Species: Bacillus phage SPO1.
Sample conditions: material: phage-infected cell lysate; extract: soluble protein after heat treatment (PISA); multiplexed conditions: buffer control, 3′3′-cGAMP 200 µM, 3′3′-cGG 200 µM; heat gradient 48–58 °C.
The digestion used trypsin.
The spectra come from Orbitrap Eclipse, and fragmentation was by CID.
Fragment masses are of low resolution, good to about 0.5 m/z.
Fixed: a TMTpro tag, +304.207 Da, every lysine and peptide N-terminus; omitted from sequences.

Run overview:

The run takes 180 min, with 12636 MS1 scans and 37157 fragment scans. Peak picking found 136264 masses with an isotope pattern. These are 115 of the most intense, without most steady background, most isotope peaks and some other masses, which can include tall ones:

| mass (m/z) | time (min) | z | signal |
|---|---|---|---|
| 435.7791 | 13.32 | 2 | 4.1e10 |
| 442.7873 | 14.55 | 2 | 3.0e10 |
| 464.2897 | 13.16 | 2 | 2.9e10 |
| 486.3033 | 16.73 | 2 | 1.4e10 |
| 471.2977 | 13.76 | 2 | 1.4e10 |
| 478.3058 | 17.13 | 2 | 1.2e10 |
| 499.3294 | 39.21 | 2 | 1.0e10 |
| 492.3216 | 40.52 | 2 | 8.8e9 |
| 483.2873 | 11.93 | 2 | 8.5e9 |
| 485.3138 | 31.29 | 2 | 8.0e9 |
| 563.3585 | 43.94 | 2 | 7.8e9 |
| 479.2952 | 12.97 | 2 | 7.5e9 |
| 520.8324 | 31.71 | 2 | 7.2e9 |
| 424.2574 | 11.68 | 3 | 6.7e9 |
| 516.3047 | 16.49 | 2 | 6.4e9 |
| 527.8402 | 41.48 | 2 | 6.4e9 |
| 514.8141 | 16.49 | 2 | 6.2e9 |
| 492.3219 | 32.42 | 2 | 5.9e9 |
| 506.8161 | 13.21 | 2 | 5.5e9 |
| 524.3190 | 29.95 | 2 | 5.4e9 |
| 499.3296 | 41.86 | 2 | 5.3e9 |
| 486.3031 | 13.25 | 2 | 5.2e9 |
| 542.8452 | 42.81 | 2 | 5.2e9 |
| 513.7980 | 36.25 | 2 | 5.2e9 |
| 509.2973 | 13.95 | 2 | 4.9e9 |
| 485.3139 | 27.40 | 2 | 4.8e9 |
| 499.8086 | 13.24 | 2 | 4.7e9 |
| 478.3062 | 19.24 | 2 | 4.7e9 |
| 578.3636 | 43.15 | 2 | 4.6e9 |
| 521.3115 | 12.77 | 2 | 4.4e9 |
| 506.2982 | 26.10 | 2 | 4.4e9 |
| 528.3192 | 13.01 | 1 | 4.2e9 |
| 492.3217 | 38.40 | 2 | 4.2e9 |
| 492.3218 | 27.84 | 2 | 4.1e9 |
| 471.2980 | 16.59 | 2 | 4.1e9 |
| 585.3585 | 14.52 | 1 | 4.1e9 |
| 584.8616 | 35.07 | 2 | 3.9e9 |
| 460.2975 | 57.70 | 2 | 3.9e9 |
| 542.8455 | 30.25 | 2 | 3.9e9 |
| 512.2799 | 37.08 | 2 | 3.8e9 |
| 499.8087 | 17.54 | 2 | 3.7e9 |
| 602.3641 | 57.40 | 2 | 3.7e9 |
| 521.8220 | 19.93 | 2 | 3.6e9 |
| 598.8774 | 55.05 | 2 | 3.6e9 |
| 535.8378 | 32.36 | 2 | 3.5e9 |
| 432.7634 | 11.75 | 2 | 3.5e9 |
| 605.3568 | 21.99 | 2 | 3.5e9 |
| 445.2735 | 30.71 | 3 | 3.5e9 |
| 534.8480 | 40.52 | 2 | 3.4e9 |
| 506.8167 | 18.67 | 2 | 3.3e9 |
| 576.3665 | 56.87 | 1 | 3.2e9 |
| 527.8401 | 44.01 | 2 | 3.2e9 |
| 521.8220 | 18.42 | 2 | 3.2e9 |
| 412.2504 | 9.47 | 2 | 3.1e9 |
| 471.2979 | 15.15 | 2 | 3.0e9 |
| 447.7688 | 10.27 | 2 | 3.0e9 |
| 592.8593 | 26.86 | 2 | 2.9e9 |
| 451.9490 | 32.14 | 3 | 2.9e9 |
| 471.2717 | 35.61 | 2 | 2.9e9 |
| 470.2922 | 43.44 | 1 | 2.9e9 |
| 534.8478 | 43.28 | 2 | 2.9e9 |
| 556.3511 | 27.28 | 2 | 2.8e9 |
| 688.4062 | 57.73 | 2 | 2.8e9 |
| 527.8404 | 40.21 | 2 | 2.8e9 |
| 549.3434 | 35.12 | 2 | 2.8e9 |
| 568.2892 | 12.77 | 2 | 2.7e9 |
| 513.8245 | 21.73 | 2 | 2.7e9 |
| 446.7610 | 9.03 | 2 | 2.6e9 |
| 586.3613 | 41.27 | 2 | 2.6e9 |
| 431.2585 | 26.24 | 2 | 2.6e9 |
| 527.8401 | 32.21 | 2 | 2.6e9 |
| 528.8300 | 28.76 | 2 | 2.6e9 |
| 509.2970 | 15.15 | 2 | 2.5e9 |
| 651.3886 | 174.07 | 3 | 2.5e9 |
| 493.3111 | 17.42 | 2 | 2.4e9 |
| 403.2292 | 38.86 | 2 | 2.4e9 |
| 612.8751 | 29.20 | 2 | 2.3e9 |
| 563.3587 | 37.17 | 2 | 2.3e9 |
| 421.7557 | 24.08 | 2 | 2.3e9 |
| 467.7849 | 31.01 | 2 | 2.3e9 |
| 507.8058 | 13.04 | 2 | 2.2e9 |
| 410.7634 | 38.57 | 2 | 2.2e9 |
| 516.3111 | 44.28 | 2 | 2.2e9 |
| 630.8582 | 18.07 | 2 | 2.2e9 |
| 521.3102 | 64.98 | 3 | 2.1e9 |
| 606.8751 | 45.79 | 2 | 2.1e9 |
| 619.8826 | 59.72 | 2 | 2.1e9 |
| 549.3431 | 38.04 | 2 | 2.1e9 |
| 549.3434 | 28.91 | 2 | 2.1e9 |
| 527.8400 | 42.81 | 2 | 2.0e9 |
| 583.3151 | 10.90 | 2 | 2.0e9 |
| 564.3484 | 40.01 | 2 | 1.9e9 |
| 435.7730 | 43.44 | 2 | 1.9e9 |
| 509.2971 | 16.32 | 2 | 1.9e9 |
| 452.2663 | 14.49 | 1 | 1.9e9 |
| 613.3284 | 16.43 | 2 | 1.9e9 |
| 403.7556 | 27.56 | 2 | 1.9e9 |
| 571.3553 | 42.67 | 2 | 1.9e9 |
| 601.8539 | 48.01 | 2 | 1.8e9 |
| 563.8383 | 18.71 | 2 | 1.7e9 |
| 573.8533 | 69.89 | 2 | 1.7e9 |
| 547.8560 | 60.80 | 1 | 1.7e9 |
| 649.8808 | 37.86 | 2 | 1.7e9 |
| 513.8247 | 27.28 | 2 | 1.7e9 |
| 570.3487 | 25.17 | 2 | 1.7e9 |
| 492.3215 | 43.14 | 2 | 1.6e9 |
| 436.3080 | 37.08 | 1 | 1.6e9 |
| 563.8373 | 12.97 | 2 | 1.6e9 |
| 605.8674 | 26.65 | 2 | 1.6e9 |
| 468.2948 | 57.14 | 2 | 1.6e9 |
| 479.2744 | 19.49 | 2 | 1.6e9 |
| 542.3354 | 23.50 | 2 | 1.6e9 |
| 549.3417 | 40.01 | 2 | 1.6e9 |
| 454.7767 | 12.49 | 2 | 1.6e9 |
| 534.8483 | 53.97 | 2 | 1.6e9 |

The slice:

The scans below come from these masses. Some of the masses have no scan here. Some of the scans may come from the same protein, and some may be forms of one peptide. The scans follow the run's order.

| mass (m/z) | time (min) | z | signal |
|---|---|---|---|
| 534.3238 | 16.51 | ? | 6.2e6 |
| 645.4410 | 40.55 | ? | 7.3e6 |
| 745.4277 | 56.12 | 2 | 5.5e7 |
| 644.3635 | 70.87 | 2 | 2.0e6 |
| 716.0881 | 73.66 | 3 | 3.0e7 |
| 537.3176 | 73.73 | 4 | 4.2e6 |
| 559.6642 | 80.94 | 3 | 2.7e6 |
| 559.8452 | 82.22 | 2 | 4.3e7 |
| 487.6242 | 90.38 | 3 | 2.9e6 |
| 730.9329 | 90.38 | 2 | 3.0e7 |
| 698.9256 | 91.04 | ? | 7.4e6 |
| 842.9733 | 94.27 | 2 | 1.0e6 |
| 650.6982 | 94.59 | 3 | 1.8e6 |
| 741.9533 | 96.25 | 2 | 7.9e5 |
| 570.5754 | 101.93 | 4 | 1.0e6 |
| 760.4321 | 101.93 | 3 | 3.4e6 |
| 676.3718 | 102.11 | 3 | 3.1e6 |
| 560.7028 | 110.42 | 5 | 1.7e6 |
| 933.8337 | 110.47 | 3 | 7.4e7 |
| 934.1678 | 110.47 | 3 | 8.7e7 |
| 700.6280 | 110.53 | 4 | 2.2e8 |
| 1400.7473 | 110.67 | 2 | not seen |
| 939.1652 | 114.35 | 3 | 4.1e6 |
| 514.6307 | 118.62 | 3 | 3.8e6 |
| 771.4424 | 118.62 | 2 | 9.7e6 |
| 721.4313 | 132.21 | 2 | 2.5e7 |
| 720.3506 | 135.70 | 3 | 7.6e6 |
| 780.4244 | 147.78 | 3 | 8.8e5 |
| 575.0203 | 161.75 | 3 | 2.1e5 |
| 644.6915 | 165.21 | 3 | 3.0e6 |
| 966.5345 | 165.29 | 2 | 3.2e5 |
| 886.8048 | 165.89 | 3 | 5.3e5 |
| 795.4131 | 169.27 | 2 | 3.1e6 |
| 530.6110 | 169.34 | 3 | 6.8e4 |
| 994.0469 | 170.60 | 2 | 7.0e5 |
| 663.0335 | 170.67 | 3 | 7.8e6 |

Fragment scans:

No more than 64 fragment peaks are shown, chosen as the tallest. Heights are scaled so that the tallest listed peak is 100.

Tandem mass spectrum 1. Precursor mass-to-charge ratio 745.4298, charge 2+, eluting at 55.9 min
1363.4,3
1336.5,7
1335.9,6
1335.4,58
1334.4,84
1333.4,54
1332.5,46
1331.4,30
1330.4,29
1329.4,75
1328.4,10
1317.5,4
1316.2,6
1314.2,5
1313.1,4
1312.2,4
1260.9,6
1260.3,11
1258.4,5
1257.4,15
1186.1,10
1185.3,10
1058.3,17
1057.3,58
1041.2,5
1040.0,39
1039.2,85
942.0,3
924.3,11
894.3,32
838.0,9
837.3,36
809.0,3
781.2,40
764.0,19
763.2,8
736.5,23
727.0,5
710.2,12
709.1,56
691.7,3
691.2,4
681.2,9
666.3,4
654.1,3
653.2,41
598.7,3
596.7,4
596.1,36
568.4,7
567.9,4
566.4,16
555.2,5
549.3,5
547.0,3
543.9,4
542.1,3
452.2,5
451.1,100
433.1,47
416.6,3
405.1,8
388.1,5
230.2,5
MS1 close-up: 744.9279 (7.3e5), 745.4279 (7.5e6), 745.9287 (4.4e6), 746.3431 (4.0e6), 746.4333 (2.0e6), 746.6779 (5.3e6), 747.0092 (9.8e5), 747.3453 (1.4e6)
What each peak is:
  451.1 y1 +K
  566.4 y2 +D
  653.2 y3 +S
  781.2 y4 +Q
  894.3 y5 +I
  1057.3 y6 +Y
  433.1 b1 +Q
  596.1 b2 +Y
  709.1 b3 +I
  837.3 b4 +Q
  924.3 b5 +S
  1039.2 b6 +D
  763.2 y4-H2O
  691.2 b3-H2O
  405.1 a1
  681.2 a3
  736.5 precursor-H2O++
  452.2 y1 iso1
  654.1 y3 iso1
  710.2 b3 iso1
  1040.0 b6 iso1
  1058.3 y6 iso1
Suggested sequence: QYIQSDK
Certainty: confident, 99%
Lower-ranked matches: nothing close

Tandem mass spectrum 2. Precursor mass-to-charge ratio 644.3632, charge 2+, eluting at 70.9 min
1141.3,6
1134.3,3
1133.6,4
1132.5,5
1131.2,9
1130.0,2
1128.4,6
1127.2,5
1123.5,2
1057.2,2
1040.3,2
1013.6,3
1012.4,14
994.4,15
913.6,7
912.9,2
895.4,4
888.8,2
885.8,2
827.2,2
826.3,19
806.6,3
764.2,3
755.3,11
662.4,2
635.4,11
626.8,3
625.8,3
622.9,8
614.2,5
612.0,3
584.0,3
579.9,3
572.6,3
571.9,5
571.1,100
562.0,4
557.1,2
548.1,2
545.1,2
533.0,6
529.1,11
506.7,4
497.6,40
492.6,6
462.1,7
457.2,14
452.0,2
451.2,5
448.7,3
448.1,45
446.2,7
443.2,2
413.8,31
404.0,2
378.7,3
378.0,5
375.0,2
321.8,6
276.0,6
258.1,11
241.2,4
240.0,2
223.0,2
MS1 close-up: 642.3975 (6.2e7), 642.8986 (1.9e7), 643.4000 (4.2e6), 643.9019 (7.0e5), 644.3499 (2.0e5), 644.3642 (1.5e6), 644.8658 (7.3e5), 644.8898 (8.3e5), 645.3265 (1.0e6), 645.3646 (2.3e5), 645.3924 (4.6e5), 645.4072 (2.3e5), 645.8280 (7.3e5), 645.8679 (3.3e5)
What each peak is:
  276.0 y2 +EQ
  375.0 y3 +V
  462.1 y4 +S
  533.0 y5 +A
  529.1 b2 +SH
  755.3 b4 +IL
  826.3 b5 +A
  413.8 b5++
  913.6 b6 +S
  457.2 b6++
  1012.4 b7 +V
  571.1 b8++ +E
  895.4 b6-H2O
  994.4 b7-H2O
  497.6 b7-H2O++
  1123.5 b8-H2O
  614.2 a3
  635.4 precursor-H2O++
  827.2 b5 iso1
Suggested sequence: SHILASVEQ
Certainty: confident, 99%
Lower-ranked matches: nothing close

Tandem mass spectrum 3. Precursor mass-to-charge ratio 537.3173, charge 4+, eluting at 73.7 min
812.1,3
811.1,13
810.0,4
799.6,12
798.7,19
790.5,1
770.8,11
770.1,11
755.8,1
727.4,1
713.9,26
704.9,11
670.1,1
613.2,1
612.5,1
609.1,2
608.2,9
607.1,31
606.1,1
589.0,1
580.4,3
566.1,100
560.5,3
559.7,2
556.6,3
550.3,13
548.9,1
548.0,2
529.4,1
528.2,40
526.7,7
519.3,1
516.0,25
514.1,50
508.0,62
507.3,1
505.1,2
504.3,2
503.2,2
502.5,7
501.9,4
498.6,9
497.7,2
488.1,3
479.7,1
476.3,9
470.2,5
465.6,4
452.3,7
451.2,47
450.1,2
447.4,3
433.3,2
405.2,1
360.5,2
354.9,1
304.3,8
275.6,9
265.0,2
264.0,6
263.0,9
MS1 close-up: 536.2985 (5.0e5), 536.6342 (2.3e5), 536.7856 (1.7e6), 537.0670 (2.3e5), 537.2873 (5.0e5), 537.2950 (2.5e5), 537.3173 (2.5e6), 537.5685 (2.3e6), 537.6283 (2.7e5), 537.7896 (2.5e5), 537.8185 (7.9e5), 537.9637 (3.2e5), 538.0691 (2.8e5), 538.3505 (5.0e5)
What each peak is:
  451.2 y1 +K
  550.3 y2 +V
  275.6 y2++
  607.1 y3 +G
  304.3 y3++
  713.9 b7++
  770.8 b8++ +I
  798.7 b9++ +G
  452.3 y1 iso1
  608.2 y3 iso1
Suggested sequence: KQETEDSIGVK
Certainty: confident, 99%
Lower-ranked matches: nothing close

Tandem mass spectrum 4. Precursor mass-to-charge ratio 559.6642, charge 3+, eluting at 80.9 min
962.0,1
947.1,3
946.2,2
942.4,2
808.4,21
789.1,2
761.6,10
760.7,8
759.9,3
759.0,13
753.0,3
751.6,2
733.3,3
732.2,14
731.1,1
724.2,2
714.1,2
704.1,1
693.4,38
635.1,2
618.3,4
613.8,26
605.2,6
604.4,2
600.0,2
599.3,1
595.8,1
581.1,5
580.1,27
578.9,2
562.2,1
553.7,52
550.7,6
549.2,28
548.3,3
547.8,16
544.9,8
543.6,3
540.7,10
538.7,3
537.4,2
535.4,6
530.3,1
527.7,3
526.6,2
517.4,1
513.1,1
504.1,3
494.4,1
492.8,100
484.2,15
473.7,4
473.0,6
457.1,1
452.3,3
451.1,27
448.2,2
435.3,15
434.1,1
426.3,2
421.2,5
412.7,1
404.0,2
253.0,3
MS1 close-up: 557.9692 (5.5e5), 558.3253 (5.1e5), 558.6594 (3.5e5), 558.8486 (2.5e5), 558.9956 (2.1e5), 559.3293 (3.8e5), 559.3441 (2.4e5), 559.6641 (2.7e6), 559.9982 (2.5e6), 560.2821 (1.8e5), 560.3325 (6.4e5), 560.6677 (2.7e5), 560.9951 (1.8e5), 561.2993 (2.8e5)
What each peak is:
  451.1 y1 +K
  580.1 y2 +E
  693.4 y3 +L
  808.4 y4 +D
  404.0 b1 +V
  618.3 b3 +LT
  732.2 b4 +N
  435.3 b5++ +H
  492.8 b6++ +D
  549.2 b7++ +L
  613.8 b8++ +E
  484.2 b6-NH3++ or b6-H2O++
  540.7 b7-NH3++ or b7-H2O++
  553.7 precursor-H2O+++
  452.3 y1 iso1
  581.1 y2 iso1
  733.3 b4 iso1
Suggested sequence: VLTNHDLEK
Certainty: confident, 99%
Lower-ranked matches: nothing close

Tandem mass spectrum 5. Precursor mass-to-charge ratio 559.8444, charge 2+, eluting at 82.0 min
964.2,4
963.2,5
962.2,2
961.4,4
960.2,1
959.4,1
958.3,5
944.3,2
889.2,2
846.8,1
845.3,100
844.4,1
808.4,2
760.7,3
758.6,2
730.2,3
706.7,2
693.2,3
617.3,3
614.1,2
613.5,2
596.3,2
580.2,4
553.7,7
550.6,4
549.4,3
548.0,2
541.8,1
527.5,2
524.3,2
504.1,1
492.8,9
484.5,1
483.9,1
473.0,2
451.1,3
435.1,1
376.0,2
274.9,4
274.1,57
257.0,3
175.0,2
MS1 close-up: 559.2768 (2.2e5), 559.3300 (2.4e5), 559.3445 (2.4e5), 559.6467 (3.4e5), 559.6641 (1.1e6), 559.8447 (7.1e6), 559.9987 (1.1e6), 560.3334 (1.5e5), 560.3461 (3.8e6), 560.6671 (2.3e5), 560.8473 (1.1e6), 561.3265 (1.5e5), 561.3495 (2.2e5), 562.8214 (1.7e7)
What each peak is:
  175.0 y1 +R
  274.1 y2 +V
  617.3 b3 +AQL
  730.2 b4 +I
  845.3 b5 +D
  944.3 b6 +V
  257.0 y2-NH3
  550.6 precursor-H2O++
Suggested sequence: AQLIDVR
Certainty: probable, 95%
Lower-ranked matches: nothing close

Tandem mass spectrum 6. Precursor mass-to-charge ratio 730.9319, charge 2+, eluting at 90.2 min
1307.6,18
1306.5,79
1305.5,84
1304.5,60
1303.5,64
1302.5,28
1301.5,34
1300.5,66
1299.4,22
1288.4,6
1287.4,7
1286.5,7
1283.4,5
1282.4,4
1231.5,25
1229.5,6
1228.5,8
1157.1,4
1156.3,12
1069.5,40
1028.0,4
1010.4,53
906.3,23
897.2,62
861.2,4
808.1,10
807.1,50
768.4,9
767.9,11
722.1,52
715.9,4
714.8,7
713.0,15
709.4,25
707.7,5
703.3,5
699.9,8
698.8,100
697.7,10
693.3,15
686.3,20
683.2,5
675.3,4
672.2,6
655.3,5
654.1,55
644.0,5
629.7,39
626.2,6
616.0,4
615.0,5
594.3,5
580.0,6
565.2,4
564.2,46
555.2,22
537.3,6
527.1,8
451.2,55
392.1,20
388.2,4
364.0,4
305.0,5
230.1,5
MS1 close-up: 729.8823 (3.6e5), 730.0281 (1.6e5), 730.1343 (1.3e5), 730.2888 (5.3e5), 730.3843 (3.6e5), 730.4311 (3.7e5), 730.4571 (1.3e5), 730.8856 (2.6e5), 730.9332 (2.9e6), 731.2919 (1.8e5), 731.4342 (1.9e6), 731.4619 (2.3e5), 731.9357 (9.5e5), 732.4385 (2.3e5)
What each peak is:
  451.2 y1 +K
  564.2 y2 +L
  693.3 y3 +E
  807.1 y4 +N
  906.3 y5 +V
  1069.5 y6 +Y
  392.1 b1 +S
  555.2 b2 +Y
  654.1 b3 +V
  768.4 b4 +N
  897.2 b5 +E
  1010.4 b6 +L
  675.3 y3-H2O
  537.3 b2-H2O
  364.0 a1
  527.1 a2
  626.2 a3
  722.1 precursor-H2O++
  565.2 y2 iso1
  655.3 b3 iso1
  808.1 y4 iso1
Suggested sequence: SYVNELK
Certainty: confident, 99%
Lower-ranked matches: nothing close

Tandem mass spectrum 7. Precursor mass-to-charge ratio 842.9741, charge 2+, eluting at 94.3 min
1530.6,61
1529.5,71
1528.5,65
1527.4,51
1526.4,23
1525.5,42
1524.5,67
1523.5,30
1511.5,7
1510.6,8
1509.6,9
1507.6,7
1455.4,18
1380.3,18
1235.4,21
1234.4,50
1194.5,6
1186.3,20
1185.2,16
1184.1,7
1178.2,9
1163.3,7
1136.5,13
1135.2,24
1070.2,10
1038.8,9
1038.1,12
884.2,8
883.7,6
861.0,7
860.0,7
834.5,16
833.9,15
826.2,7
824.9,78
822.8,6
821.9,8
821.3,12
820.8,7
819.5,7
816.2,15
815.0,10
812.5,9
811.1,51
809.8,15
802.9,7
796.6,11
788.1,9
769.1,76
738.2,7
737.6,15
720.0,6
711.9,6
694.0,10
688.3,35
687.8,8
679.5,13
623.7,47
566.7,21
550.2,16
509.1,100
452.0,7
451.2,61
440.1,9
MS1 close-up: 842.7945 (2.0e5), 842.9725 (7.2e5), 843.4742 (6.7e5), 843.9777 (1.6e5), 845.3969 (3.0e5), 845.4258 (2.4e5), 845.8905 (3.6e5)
What each peak is: none made
Suggested sequence: no peptide assigned

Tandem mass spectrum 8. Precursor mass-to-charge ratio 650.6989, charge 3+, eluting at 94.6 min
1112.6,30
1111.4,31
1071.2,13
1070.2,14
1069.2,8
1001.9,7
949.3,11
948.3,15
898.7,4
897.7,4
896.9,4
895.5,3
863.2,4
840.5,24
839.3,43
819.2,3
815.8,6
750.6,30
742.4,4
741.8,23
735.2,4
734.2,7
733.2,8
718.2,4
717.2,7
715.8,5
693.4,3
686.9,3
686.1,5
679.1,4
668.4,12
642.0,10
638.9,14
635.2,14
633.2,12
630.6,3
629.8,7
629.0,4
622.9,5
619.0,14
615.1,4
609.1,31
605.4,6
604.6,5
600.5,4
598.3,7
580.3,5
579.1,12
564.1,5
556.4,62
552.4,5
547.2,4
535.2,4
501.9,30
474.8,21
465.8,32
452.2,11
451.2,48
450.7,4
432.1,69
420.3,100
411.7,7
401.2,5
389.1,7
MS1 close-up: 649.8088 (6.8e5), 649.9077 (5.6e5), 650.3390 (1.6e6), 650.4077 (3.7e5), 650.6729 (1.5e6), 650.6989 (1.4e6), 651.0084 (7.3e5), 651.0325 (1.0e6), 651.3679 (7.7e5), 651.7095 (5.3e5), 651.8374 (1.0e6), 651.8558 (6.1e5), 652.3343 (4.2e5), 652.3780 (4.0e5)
What each peak is:
  451.2 y1 +K
  579.1 y2 +Q
  839.3 y4 +PY
  420.3 y4++
  501.9 y5++ +Y
  948.3 b6
  474.8 b6++
  1111.4 b7 +Y
  556.4 b7++
  750.6 b10++ +PYQ
  465.8 b6-H2O++
  452.2 y1 iso1
  580.3 y2 iso1
  949.3 b6 iso1
Suggested sequence: TQIATEYPYQK
Certainty: confident, 99%
Lower-ranked matches: nothing close

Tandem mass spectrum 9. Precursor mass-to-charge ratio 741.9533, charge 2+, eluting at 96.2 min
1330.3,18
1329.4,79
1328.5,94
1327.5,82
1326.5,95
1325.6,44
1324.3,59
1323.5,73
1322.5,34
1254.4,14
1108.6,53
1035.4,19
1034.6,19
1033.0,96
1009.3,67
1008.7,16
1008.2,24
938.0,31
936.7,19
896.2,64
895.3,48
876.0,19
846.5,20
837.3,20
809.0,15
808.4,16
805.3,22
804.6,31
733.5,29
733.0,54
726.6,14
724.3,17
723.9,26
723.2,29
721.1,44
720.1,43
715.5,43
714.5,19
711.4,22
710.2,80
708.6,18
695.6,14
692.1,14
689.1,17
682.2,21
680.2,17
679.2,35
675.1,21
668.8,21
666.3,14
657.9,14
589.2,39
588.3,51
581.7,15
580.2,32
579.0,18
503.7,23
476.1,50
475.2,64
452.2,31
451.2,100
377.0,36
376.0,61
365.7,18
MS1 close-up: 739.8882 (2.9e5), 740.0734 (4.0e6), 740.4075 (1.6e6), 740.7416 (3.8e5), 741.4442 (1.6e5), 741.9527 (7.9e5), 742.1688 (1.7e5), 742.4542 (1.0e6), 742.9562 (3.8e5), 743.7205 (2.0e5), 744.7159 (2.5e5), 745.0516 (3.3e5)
What each peak is:
  451.2 y1 +K
  580.2 y2 +E
  679.2 y3 +V
  808.4 y4 +E
  895.3 y5 +S
  1008.7 y6 +I
  376.0 b1 +A
  475.2 b2 +V
  588.3 b3 +I
  733.0 precursor-H2O++
  452.2 y1 iso1
  680.2 y3 iso1
Suggested sequence: AVISEVEK
Certainty: confident, 99%
Lower-ranked matches: nothing close

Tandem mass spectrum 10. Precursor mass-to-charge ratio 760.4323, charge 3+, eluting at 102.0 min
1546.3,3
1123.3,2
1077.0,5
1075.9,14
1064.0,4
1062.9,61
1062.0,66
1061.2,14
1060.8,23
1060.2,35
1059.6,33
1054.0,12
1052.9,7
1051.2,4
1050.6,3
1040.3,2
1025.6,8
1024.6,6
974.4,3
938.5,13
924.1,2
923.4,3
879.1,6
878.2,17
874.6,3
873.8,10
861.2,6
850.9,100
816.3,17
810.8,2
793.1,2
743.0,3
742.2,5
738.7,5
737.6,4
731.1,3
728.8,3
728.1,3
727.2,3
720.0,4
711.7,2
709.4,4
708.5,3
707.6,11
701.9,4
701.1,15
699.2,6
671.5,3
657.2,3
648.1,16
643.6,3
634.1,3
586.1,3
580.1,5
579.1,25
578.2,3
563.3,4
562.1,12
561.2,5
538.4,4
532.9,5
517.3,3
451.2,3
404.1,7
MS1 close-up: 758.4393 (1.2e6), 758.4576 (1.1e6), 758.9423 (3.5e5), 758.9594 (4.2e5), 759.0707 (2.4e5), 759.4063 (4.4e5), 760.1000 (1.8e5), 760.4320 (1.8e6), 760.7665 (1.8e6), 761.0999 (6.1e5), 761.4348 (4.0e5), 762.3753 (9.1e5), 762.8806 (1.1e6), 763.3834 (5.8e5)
What each peak is:
  451.2 y1 +K
  579.1 y2 +Q
  878.2 y5 +PSD
  816.3 y12++
  873.8 y13++ +D
  938.5 y14++ +E
  404.1 b1 +V
  648.1 b3 +ED
  974.4 b6 +NVL
  793.1 b12++
  850.9 b13++ +D
  561.2 y2-H2O
  562.1 y2-NH3
  563.3 y2-NH3 iso1
  580.1 y2 iso1
  879.1 y5 iso1
Suggested sequence: VEDNVLTVARPSDQK
Certainty: confident, 99%
Lower-ranked matches: nothing close

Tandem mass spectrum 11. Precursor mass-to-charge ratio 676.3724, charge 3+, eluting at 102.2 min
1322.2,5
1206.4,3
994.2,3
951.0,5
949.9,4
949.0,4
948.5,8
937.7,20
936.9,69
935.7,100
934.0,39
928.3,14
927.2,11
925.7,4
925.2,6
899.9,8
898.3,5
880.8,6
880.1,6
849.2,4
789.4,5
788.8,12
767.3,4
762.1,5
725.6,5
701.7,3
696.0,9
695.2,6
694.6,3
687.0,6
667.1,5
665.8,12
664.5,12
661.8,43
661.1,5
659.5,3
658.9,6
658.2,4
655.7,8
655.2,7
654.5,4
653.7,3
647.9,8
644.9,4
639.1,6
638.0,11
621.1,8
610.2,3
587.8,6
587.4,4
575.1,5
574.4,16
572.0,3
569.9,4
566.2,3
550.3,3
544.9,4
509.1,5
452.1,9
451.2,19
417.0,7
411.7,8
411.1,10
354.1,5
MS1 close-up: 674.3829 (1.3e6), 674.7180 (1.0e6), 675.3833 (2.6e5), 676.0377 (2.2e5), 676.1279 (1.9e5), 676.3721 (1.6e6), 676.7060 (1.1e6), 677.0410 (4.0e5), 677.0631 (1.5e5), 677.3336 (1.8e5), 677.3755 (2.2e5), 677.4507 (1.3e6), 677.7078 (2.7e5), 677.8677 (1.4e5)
What each peak is:
  411.1 y4++
  574.4 y7++ +NPD
  695.2 y9++ +LE
  788.8 y11++ +GE
  509.1 b2 +FG
  638.0 b3 +E
  880.1 b5 +LE
  994.2 b6 +N
  1206.4 b8 +PD
  661.1 b9++ +D
  927.2 b11++ +VK
Suggested sequence: FGELENPDDVKR
Certainty: confident, 99%
Lower-ranked matches: nothing close

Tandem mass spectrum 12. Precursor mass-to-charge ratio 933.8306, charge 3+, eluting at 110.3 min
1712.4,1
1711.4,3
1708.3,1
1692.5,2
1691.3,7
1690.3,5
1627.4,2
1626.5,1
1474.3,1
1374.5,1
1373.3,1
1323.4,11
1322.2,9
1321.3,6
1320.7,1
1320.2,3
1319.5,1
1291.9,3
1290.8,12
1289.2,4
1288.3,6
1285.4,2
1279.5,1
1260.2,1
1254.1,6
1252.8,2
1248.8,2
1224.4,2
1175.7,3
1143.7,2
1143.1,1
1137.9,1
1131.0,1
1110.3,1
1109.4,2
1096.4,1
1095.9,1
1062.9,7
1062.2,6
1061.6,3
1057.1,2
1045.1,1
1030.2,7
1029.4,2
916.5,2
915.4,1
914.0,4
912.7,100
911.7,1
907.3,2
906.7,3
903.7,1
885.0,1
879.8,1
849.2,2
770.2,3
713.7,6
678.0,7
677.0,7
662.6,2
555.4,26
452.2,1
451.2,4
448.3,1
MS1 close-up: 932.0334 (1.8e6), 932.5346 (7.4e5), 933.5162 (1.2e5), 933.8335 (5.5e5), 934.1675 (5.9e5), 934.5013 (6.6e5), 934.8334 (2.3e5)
What each peak is:
  451.2 y1 +K
  677.0 y3 +PE
  1109.4 y4 +K
  555.4 y4++
  713.7 y7++ +TTD
  1690.3 b13
  452.2 y1 iso1
  1110.3 y4 iso1
Suggested sequence: GM[+15.9949]TTSDFAEITTDKPEK
Certainty: confident, 99%
Lower-ranked matches: nothing close

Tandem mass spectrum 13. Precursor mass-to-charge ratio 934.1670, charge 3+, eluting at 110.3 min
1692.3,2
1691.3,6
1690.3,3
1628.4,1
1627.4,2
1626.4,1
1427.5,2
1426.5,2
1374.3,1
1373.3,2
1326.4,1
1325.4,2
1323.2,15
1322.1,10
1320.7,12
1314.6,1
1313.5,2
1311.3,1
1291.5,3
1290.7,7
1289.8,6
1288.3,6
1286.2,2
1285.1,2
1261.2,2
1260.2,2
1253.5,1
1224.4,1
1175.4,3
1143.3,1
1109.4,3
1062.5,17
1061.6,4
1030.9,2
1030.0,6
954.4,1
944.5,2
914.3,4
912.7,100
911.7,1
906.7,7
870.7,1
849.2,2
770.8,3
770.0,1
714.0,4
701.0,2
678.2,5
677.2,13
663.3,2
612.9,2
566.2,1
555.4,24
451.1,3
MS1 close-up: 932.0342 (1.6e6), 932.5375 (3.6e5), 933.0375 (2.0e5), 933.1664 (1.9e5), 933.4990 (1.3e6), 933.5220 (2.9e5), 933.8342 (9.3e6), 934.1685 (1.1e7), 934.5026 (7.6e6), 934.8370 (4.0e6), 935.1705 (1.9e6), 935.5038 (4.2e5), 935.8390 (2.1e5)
What each peak is:
  451.1 y1 +K
  677.2 y3 +PE
  1109.4 y4 +K
  555.4 y4++
  663.3 y6++ +TD
  714.0 y7++ +T
  770.8 y8++ +I
  1062.5 b14++
  1175.4 b16++ +PE
Suggested sequence: GM[+15.9949]TTSDFAEITTDKPEK picked at isotope +1
Certainty: confident, 99%
Lower-ranked matches: nothing close

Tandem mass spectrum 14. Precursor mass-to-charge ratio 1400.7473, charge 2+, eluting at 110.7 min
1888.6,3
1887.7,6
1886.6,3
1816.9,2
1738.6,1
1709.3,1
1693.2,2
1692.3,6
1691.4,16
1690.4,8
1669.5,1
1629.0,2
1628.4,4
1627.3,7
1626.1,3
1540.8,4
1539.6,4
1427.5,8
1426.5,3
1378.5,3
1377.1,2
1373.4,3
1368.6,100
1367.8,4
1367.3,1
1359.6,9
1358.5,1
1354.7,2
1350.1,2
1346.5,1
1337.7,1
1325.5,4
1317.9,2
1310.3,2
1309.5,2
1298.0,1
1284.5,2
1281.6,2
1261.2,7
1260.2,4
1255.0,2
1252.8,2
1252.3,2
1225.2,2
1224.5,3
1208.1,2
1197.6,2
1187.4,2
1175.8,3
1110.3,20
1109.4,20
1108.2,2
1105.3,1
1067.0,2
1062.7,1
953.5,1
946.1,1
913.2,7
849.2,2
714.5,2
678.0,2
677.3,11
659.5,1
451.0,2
What each peak is:
  677.3 y3 +PEK
  1109.4 y4 +K
  1224.5 y5 +D
  1325.5 y6 +T
  1426.5 y7 +T
  1539.6 y8 +I
  913.2 b6
  1260.2 b9 +FAE
  1373.4 b10 +I
  1690.4 b13 +TTD
  1110.3 b15++ +KP
Suggested sequence: GM[+15.9949]TTSDFAEITTDKPEK picked at isotope +1
Certainty: confident, 99%
Lower-ranked matches: nothing close

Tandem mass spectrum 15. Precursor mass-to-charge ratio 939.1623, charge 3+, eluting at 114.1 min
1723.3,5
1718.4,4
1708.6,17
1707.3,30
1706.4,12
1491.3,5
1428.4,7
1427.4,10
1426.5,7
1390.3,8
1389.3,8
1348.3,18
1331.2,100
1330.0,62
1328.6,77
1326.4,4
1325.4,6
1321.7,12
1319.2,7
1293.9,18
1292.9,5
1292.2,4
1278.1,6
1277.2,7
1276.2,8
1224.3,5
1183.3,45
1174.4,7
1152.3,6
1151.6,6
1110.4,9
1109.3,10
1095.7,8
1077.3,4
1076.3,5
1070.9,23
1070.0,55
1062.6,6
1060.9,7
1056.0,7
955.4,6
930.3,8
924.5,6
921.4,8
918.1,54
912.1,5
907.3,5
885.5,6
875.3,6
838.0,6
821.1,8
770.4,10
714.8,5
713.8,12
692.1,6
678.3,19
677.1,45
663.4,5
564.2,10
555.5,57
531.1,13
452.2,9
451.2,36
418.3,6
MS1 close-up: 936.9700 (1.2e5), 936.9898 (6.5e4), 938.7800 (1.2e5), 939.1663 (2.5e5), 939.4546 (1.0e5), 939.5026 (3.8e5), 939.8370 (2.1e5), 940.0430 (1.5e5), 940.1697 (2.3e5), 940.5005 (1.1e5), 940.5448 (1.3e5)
Against scan 12, this peptide measures about 16.00 Da heavier. The peaks in common include scan 12's y1, y3, y4++ and y7++. Shifted by that mass: scan 12's b13 to 1706.4.
What each peak is:
  451.2 y1 +K
  677.1 y3 +PE
  555.5 y4++ +K
  1224.3 y5 +D
  1325.4 y6 +T
  663.4 y6++
  1426.5 y7 +T
  713.8 y7++
  770.4 y8++ +I
  1076.3 b7
  1276.2 b9 +AE
  1389.3 b10 +I
  1706.4 b13 +TTD
  1070.0 b14++ +K
  1183.3 b16++ +PE
  1060.9 b14-H2O++
  1109.3 y4 or b15-H2O++
  452.2 y1 iso1
  1277.2 b9 iso1
  1326.4 y6 iso1
  1390.3 b10 iso1
Suggested sequence: GM[+31.9898]TTSDFAEITTDKPEK
Certainty: likely, 75%
Lower-ranked matches: nothing close

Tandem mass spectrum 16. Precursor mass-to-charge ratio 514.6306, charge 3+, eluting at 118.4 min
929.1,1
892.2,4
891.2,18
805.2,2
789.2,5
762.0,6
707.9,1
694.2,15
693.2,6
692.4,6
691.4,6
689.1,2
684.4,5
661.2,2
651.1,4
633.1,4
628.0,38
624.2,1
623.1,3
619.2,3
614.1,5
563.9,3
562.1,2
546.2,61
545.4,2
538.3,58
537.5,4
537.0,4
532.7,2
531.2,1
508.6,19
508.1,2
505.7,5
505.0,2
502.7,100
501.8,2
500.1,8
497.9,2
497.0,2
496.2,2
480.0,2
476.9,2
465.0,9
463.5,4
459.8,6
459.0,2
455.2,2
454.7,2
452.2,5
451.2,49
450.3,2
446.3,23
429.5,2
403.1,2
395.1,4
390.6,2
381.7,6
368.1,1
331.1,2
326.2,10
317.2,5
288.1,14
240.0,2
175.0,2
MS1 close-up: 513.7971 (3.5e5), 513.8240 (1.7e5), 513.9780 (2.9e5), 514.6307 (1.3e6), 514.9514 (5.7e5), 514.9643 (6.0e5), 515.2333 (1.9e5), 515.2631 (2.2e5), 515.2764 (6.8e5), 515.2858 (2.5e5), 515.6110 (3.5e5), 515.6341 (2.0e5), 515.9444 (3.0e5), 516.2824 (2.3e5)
What each peak is:
  451.2 y1 +K
  538.3 y2 +S
  326.2 y3++ +L
  390.6 y4++ +E
  562.1 b2 +AW
  891.2 b5 +AEE
  502.7 b6++ +L
  546.2 b7++ +S
  446.3 b5++ or y5-H2O++
  508.6 precursor-H2O+++
  452.2 y1 iso1
  892.2 b5 iso1
Suggested sequence: AWAEELSK
Certainty: confident, 99%
Lower-ranked matches: nothing close

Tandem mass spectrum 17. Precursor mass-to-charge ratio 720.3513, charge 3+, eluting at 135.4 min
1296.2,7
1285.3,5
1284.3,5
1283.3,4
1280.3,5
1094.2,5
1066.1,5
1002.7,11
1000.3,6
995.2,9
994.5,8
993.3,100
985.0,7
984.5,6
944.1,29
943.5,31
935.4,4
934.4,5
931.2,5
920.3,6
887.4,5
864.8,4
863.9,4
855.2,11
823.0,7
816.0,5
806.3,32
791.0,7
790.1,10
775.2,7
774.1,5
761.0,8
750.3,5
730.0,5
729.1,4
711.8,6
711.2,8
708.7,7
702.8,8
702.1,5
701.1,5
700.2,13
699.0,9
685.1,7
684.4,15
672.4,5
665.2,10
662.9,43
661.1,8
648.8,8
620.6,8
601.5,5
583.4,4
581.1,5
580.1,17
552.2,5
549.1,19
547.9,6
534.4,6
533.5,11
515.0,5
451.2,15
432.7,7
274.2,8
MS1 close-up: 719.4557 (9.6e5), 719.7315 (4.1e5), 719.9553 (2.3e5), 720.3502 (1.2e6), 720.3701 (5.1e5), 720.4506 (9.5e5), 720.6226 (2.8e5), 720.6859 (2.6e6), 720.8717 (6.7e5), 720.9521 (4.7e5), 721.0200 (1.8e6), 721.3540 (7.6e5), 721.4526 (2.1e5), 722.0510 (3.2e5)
What each peak is:
  515.0 y4
  620.6 y10++
  685.1 y11++ +E
  806.3 y13++ +LE
  661.1 b3 +GWL
  790.1 b4 +E
  533.5 b6++ +EM[+15.9949]
  943.5 b13++
  993.3 b14++ +V
  662.9 b8-H2O++
  791.0 b4 iso1
Suggested sequence: GWLEEM[+15.9949]YNDGEQLVR
Certainty: probable, 90%
Lower-ranked matches: nothing close

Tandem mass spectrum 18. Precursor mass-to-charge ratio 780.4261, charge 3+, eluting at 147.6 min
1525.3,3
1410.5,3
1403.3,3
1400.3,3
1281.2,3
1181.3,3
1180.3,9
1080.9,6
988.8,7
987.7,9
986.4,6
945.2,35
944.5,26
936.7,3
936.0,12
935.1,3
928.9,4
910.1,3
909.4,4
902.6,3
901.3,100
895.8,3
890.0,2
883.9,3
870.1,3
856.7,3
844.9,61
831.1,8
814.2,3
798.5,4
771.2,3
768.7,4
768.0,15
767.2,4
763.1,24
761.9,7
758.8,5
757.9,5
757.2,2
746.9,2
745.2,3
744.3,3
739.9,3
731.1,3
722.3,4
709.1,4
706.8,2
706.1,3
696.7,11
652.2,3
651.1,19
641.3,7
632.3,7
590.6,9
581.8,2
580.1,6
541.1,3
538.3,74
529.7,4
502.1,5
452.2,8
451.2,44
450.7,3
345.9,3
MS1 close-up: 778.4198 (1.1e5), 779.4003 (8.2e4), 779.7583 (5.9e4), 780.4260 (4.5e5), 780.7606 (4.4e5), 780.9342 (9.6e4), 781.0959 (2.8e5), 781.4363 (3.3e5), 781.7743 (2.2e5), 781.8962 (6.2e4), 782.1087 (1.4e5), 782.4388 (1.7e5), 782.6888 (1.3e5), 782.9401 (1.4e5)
What each peak is:
  451.2 y1 +K
  538.3 y2 +S
  529.7 y6++
  739.9 y10++
  632.3 b3 +TLI
  590.6 b8++
  641.3 b9++ +T
  1410.5 b10 +E
  763.1 b11++ +D
  844.9 b12++ +Y
  901.3 b13++ +I
  945.2 b14++ +S
  581.8 b8-H2O++
  696.7 b10-H2O++
  936.0 b14-H2O++
  452.2 y1 iso1
Suggested sequence: TLIDNGYVTEDYISK
Certainty: confident, 99%
Lower-ranked matches: nothing close

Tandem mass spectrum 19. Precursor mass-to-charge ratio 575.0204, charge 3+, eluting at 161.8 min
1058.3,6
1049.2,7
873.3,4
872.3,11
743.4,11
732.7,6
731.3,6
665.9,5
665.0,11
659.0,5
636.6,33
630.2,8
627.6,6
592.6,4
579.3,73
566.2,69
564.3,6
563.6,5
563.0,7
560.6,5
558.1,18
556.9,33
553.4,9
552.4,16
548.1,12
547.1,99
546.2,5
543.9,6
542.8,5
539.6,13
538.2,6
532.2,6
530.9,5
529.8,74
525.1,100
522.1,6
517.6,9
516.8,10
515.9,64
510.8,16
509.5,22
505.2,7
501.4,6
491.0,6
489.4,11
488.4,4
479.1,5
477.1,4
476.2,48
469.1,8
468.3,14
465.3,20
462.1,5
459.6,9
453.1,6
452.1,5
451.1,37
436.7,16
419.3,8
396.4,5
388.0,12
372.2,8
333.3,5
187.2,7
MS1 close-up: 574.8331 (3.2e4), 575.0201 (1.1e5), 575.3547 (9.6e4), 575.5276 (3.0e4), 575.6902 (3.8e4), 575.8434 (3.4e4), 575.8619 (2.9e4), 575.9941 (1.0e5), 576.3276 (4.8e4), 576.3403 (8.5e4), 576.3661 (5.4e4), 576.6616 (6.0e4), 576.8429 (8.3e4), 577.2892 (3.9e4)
What each peak is:
  451.1 y1 +K
  566.2 y2 +D
  547.1 y7++
  630.2 b3 +VLL
  743.4 b4 +L
  372.2 b4++
  872.3 b5 +E
  436.7 b5++
  465.3 b6++ +G
  529.8 b7++ +E
  579.3 b8++ +V
  636.6 b9++ +D
  452.1 y1 iso1
  873.3 b5 iso1
Suggested sequence: VLLLEGEVDK
Certainty: confident, 99%
Lower-ranked matches: nothing close

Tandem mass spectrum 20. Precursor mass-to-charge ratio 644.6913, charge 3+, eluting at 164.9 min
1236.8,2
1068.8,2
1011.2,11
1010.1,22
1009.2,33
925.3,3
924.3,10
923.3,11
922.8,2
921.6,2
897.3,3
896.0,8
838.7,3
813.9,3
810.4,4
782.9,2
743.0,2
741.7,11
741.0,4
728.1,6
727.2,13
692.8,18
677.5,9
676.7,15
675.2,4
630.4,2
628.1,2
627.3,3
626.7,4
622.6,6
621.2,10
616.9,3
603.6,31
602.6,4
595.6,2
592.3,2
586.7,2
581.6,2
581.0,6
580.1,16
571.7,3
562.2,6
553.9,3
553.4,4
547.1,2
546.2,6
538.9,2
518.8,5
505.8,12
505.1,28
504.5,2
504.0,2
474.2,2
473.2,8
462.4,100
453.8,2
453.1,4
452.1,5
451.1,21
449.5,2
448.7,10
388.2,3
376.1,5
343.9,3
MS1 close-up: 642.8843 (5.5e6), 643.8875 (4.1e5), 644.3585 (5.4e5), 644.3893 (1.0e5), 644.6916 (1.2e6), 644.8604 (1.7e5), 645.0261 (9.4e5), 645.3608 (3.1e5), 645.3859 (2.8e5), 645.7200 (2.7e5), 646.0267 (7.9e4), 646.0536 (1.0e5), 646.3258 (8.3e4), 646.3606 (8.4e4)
What each peak is:
  451.1 y1 +K
  580.1 y2 +E
  727.2 y3 +F
  923.3 y5 +PV
  462.4 y5++
  518.8 y6++ +L
  448.7 b5++
  1009.2 b6 +L
  505.1 b6++
  603.6 b8++ +PV
  676.7 b9++ +F
  741.7 b10++ +E
  562.2 y2-H2O
  452.1 y1 iso1
  581.0 y2 iso1
  728.1 y3 iso1
  1010.1 b6 iso1
Suggested sequence: SM[+15.9949]DELLPVFEK
Certainty: confident, 99%
Lower-ranked matches: nothing close

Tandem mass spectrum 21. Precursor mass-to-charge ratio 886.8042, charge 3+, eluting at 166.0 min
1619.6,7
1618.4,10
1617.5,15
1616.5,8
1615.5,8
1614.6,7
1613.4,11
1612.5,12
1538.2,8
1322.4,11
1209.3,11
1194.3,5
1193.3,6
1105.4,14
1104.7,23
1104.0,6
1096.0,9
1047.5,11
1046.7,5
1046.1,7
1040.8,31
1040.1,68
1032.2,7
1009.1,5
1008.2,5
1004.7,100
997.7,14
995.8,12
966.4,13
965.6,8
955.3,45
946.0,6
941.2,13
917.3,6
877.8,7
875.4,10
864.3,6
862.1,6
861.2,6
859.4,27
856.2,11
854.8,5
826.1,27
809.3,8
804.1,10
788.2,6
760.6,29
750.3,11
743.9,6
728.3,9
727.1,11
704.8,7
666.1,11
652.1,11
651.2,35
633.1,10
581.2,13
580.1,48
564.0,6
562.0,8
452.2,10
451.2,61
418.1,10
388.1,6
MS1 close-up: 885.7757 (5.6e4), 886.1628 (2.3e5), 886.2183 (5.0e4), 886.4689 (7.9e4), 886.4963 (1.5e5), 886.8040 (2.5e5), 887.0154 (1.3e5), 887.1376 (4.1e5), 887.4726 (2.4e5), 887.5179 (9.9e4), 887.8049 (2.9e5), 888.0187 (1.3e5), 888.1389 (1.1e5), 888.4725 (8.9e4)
What each peak is:
  451.2 y1 +K
  580.1 y2 +E
  651.2 y3 +A
  750.3 y4 +V
  1008.2 y6 +EE
  941.2 y15++
  418.1 b1 +I
  1193.3 b8
  826.1 b13++
  955.3 b15++ +EE
  1004.7 b16++ +V
  1040.1 b17++ +A
  1104.7 b18++ +E
  633.1 y3-H2O
  861.2 y5-H2O
  917.3 b6-H2O
  946.0 b15-H2O++
  452.2 y1 iso1
  581.2 y2 iso1
  652.1 y3 iso1
  1194.3 b8 iso1
Suggested sequence: IVLM[+15.9949]ASEEGGTEIEEVAEK
Certainty: confident, 99%
Lower-ranked matches: nothing close

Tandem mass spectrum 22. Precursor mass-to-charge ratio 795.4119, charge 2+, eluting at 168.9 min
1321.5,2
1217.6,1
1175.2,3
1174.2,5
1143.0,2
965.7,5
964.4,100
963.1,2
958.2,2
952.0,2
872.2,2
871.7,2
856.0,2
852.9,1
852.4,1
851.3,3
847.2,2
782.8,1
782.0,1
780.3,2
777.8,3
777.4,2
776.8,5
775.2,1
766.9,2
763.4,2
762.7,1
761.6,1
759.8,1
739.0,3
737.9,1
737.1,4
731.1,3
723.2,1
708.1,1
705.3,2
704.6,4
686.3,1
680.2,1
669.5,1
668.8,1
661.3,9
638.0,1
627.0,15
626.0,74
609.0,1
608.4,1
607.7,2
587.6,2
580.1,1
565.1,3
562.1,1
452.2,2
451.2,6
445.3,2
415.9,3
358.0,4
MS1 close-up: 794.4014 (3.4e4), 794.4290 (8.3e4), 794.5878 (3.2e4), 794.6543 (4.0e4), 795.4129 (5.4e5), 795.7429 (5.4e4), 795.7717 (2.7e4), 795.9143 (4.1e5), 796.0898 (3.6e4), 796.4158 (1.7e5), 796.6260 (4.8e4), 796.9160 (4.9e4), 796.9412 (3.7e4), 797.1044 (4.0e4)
What each peak is:
  415.9 y3 +M[+15.9949]SY
  626.0 y5 +PI
  739.0 y6 +I
  737.1 b4
  851.3 b5 +N
  964.4 b6 +I
  661.3 b9++ +PIM[+15.9949]
  627.0 y5 iso1
  852.4 b5 iso1
Suggested sequence: EGFVNIPIM[+15.9949]SY
Certainty: confident, 98%
Lower-ranked matches: nothing close

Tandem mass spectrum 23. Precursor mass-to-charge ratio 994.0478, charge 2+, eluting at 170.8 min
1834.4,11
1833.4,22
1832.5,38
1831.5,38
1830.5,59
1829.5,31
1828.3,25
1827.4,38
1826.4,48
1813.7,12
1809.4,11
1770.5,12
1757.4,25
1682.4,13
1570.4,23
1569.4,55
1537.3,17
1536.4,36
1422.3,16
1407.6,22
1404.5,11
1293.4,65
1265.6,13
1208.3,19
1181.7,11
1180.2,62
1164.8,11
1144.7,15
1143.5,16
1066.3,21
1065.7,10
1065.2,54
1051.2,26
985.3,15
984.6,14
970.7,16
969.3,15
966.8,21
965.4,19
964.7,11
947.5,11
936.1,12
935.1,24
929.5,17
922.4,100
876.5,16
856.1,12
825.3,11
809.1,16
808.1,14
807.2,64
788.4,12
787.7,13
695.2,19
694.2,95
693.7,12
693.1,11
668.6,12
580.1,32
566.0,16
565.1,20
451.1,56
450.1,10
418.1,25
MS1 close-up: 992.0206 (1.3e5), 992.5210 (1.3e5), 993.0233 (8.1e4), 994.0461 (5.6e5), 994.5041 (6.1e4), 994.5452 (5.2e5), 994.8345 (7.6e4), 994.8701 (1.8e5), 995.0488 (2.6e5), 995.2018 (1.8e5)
What each peak is:
  451.1 y1 +K
  580.1 y2 +E
  1065.2 y6
  1180.2 y7 +D
  1293.4 y8 +I
  1422.3 y9 +E
  1569.4 y10 +F
  418.1 b1 +L
  565.1 b2 +F
  922.4 b5 +EID
  1051.2 b6 +E
  1407.6 b9 +ELN
  1536.4 b10 +E
  1404.5 y9-H2O
  694.2 y3 or b3
  807.2 y4 or b4
  1537.3 b10 iso1
  1570.4 y10 iso1
Suggested sequence: LFEIDEELNEK
Certainty: confident, 99%
Lower-ranked matches: nothing close

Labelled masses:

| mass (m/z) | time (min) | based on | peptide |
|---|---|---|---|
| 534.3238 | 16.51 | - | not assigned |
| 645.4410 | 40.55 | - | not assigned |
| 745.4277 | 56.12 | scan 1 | QYIQSDK |
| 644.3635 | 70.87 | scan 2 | SHILASVEQ |
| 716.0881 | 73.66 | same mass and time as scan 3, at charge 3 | KQETEDSIGVK |
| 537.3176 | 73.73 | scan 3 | KQETEDSIGVK |
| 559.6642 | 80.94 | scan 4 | VLTNHDLEK |
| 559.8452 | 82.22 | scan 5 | AQLIDVR |
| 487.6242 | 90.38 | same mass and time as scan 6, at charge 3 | SYVNELK |
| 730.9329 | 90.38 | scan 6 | SYVNELK |
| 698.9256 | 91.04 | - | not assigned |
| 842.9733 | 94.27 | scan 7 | not assigned |
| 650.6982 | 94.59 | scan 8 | TQIATEYPYQK |
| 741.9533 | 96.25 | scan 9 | AVISEVEK |
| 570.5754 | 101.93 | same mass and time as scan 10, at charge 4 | VEDNVLTVARPSDQK |
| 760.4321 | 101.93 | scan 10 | VEDNVLTVARPSDQK |
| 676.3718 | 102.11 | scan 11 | FGELENPDDVKR |
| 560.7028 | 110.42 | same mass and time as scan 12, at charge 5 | GM[+15.9949]TTSDFAEITTDKPEK |
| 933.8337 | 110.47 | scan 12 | GM[+15.9949]TTSDFAEITTDKPEK |
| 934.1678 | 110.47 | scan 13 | GM[+15.9949]TTSDFAEITTDKPEK picked at isotope +1 |
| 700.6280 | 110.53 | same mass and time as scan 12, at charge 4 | GM[+15.9949]TTSDFAEITTDKPEK |
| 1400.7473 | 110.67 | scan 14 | GM[+15.9949]TTSDFAEITTDKPEK picked at isotope +1 |
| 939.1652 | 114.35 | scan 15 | GM[+31.9898]TTSDFAEITTDKPEK (uncertain) |
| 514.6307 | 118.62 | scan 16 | AWAEELSK |
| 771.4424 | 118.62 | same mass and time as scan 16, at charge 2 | AWAEELSK |
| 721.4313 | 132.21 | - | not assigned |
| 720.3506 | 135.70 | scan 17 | GWLEEM[+15.9949]YNDGEQLVR |
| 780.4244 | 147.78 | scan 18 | TLIDNGYVTEDYISK |
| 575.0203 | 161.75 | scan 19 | VLLLEGEVDK |
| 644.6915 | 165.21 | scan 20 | SM[+15.9949]DELLPVFEK |
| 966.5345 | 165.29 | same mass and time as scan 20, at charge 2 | SM[+15.9949]DELLPVFEK |
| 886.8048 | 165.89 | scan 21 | IVLM[+15.9949]ASEEGGTEIEEVAEK |
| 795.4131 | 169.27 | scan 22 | EGFVNIPIM[+15.9949]SY |
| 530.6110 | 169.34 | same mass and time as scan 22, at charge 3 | EGFVNIPIM[+15.9949]SY |
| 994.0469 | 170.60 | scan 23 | LFEIDEELNEK |
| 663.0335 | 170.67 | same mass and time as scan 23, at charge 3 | LFEIDEELNEK |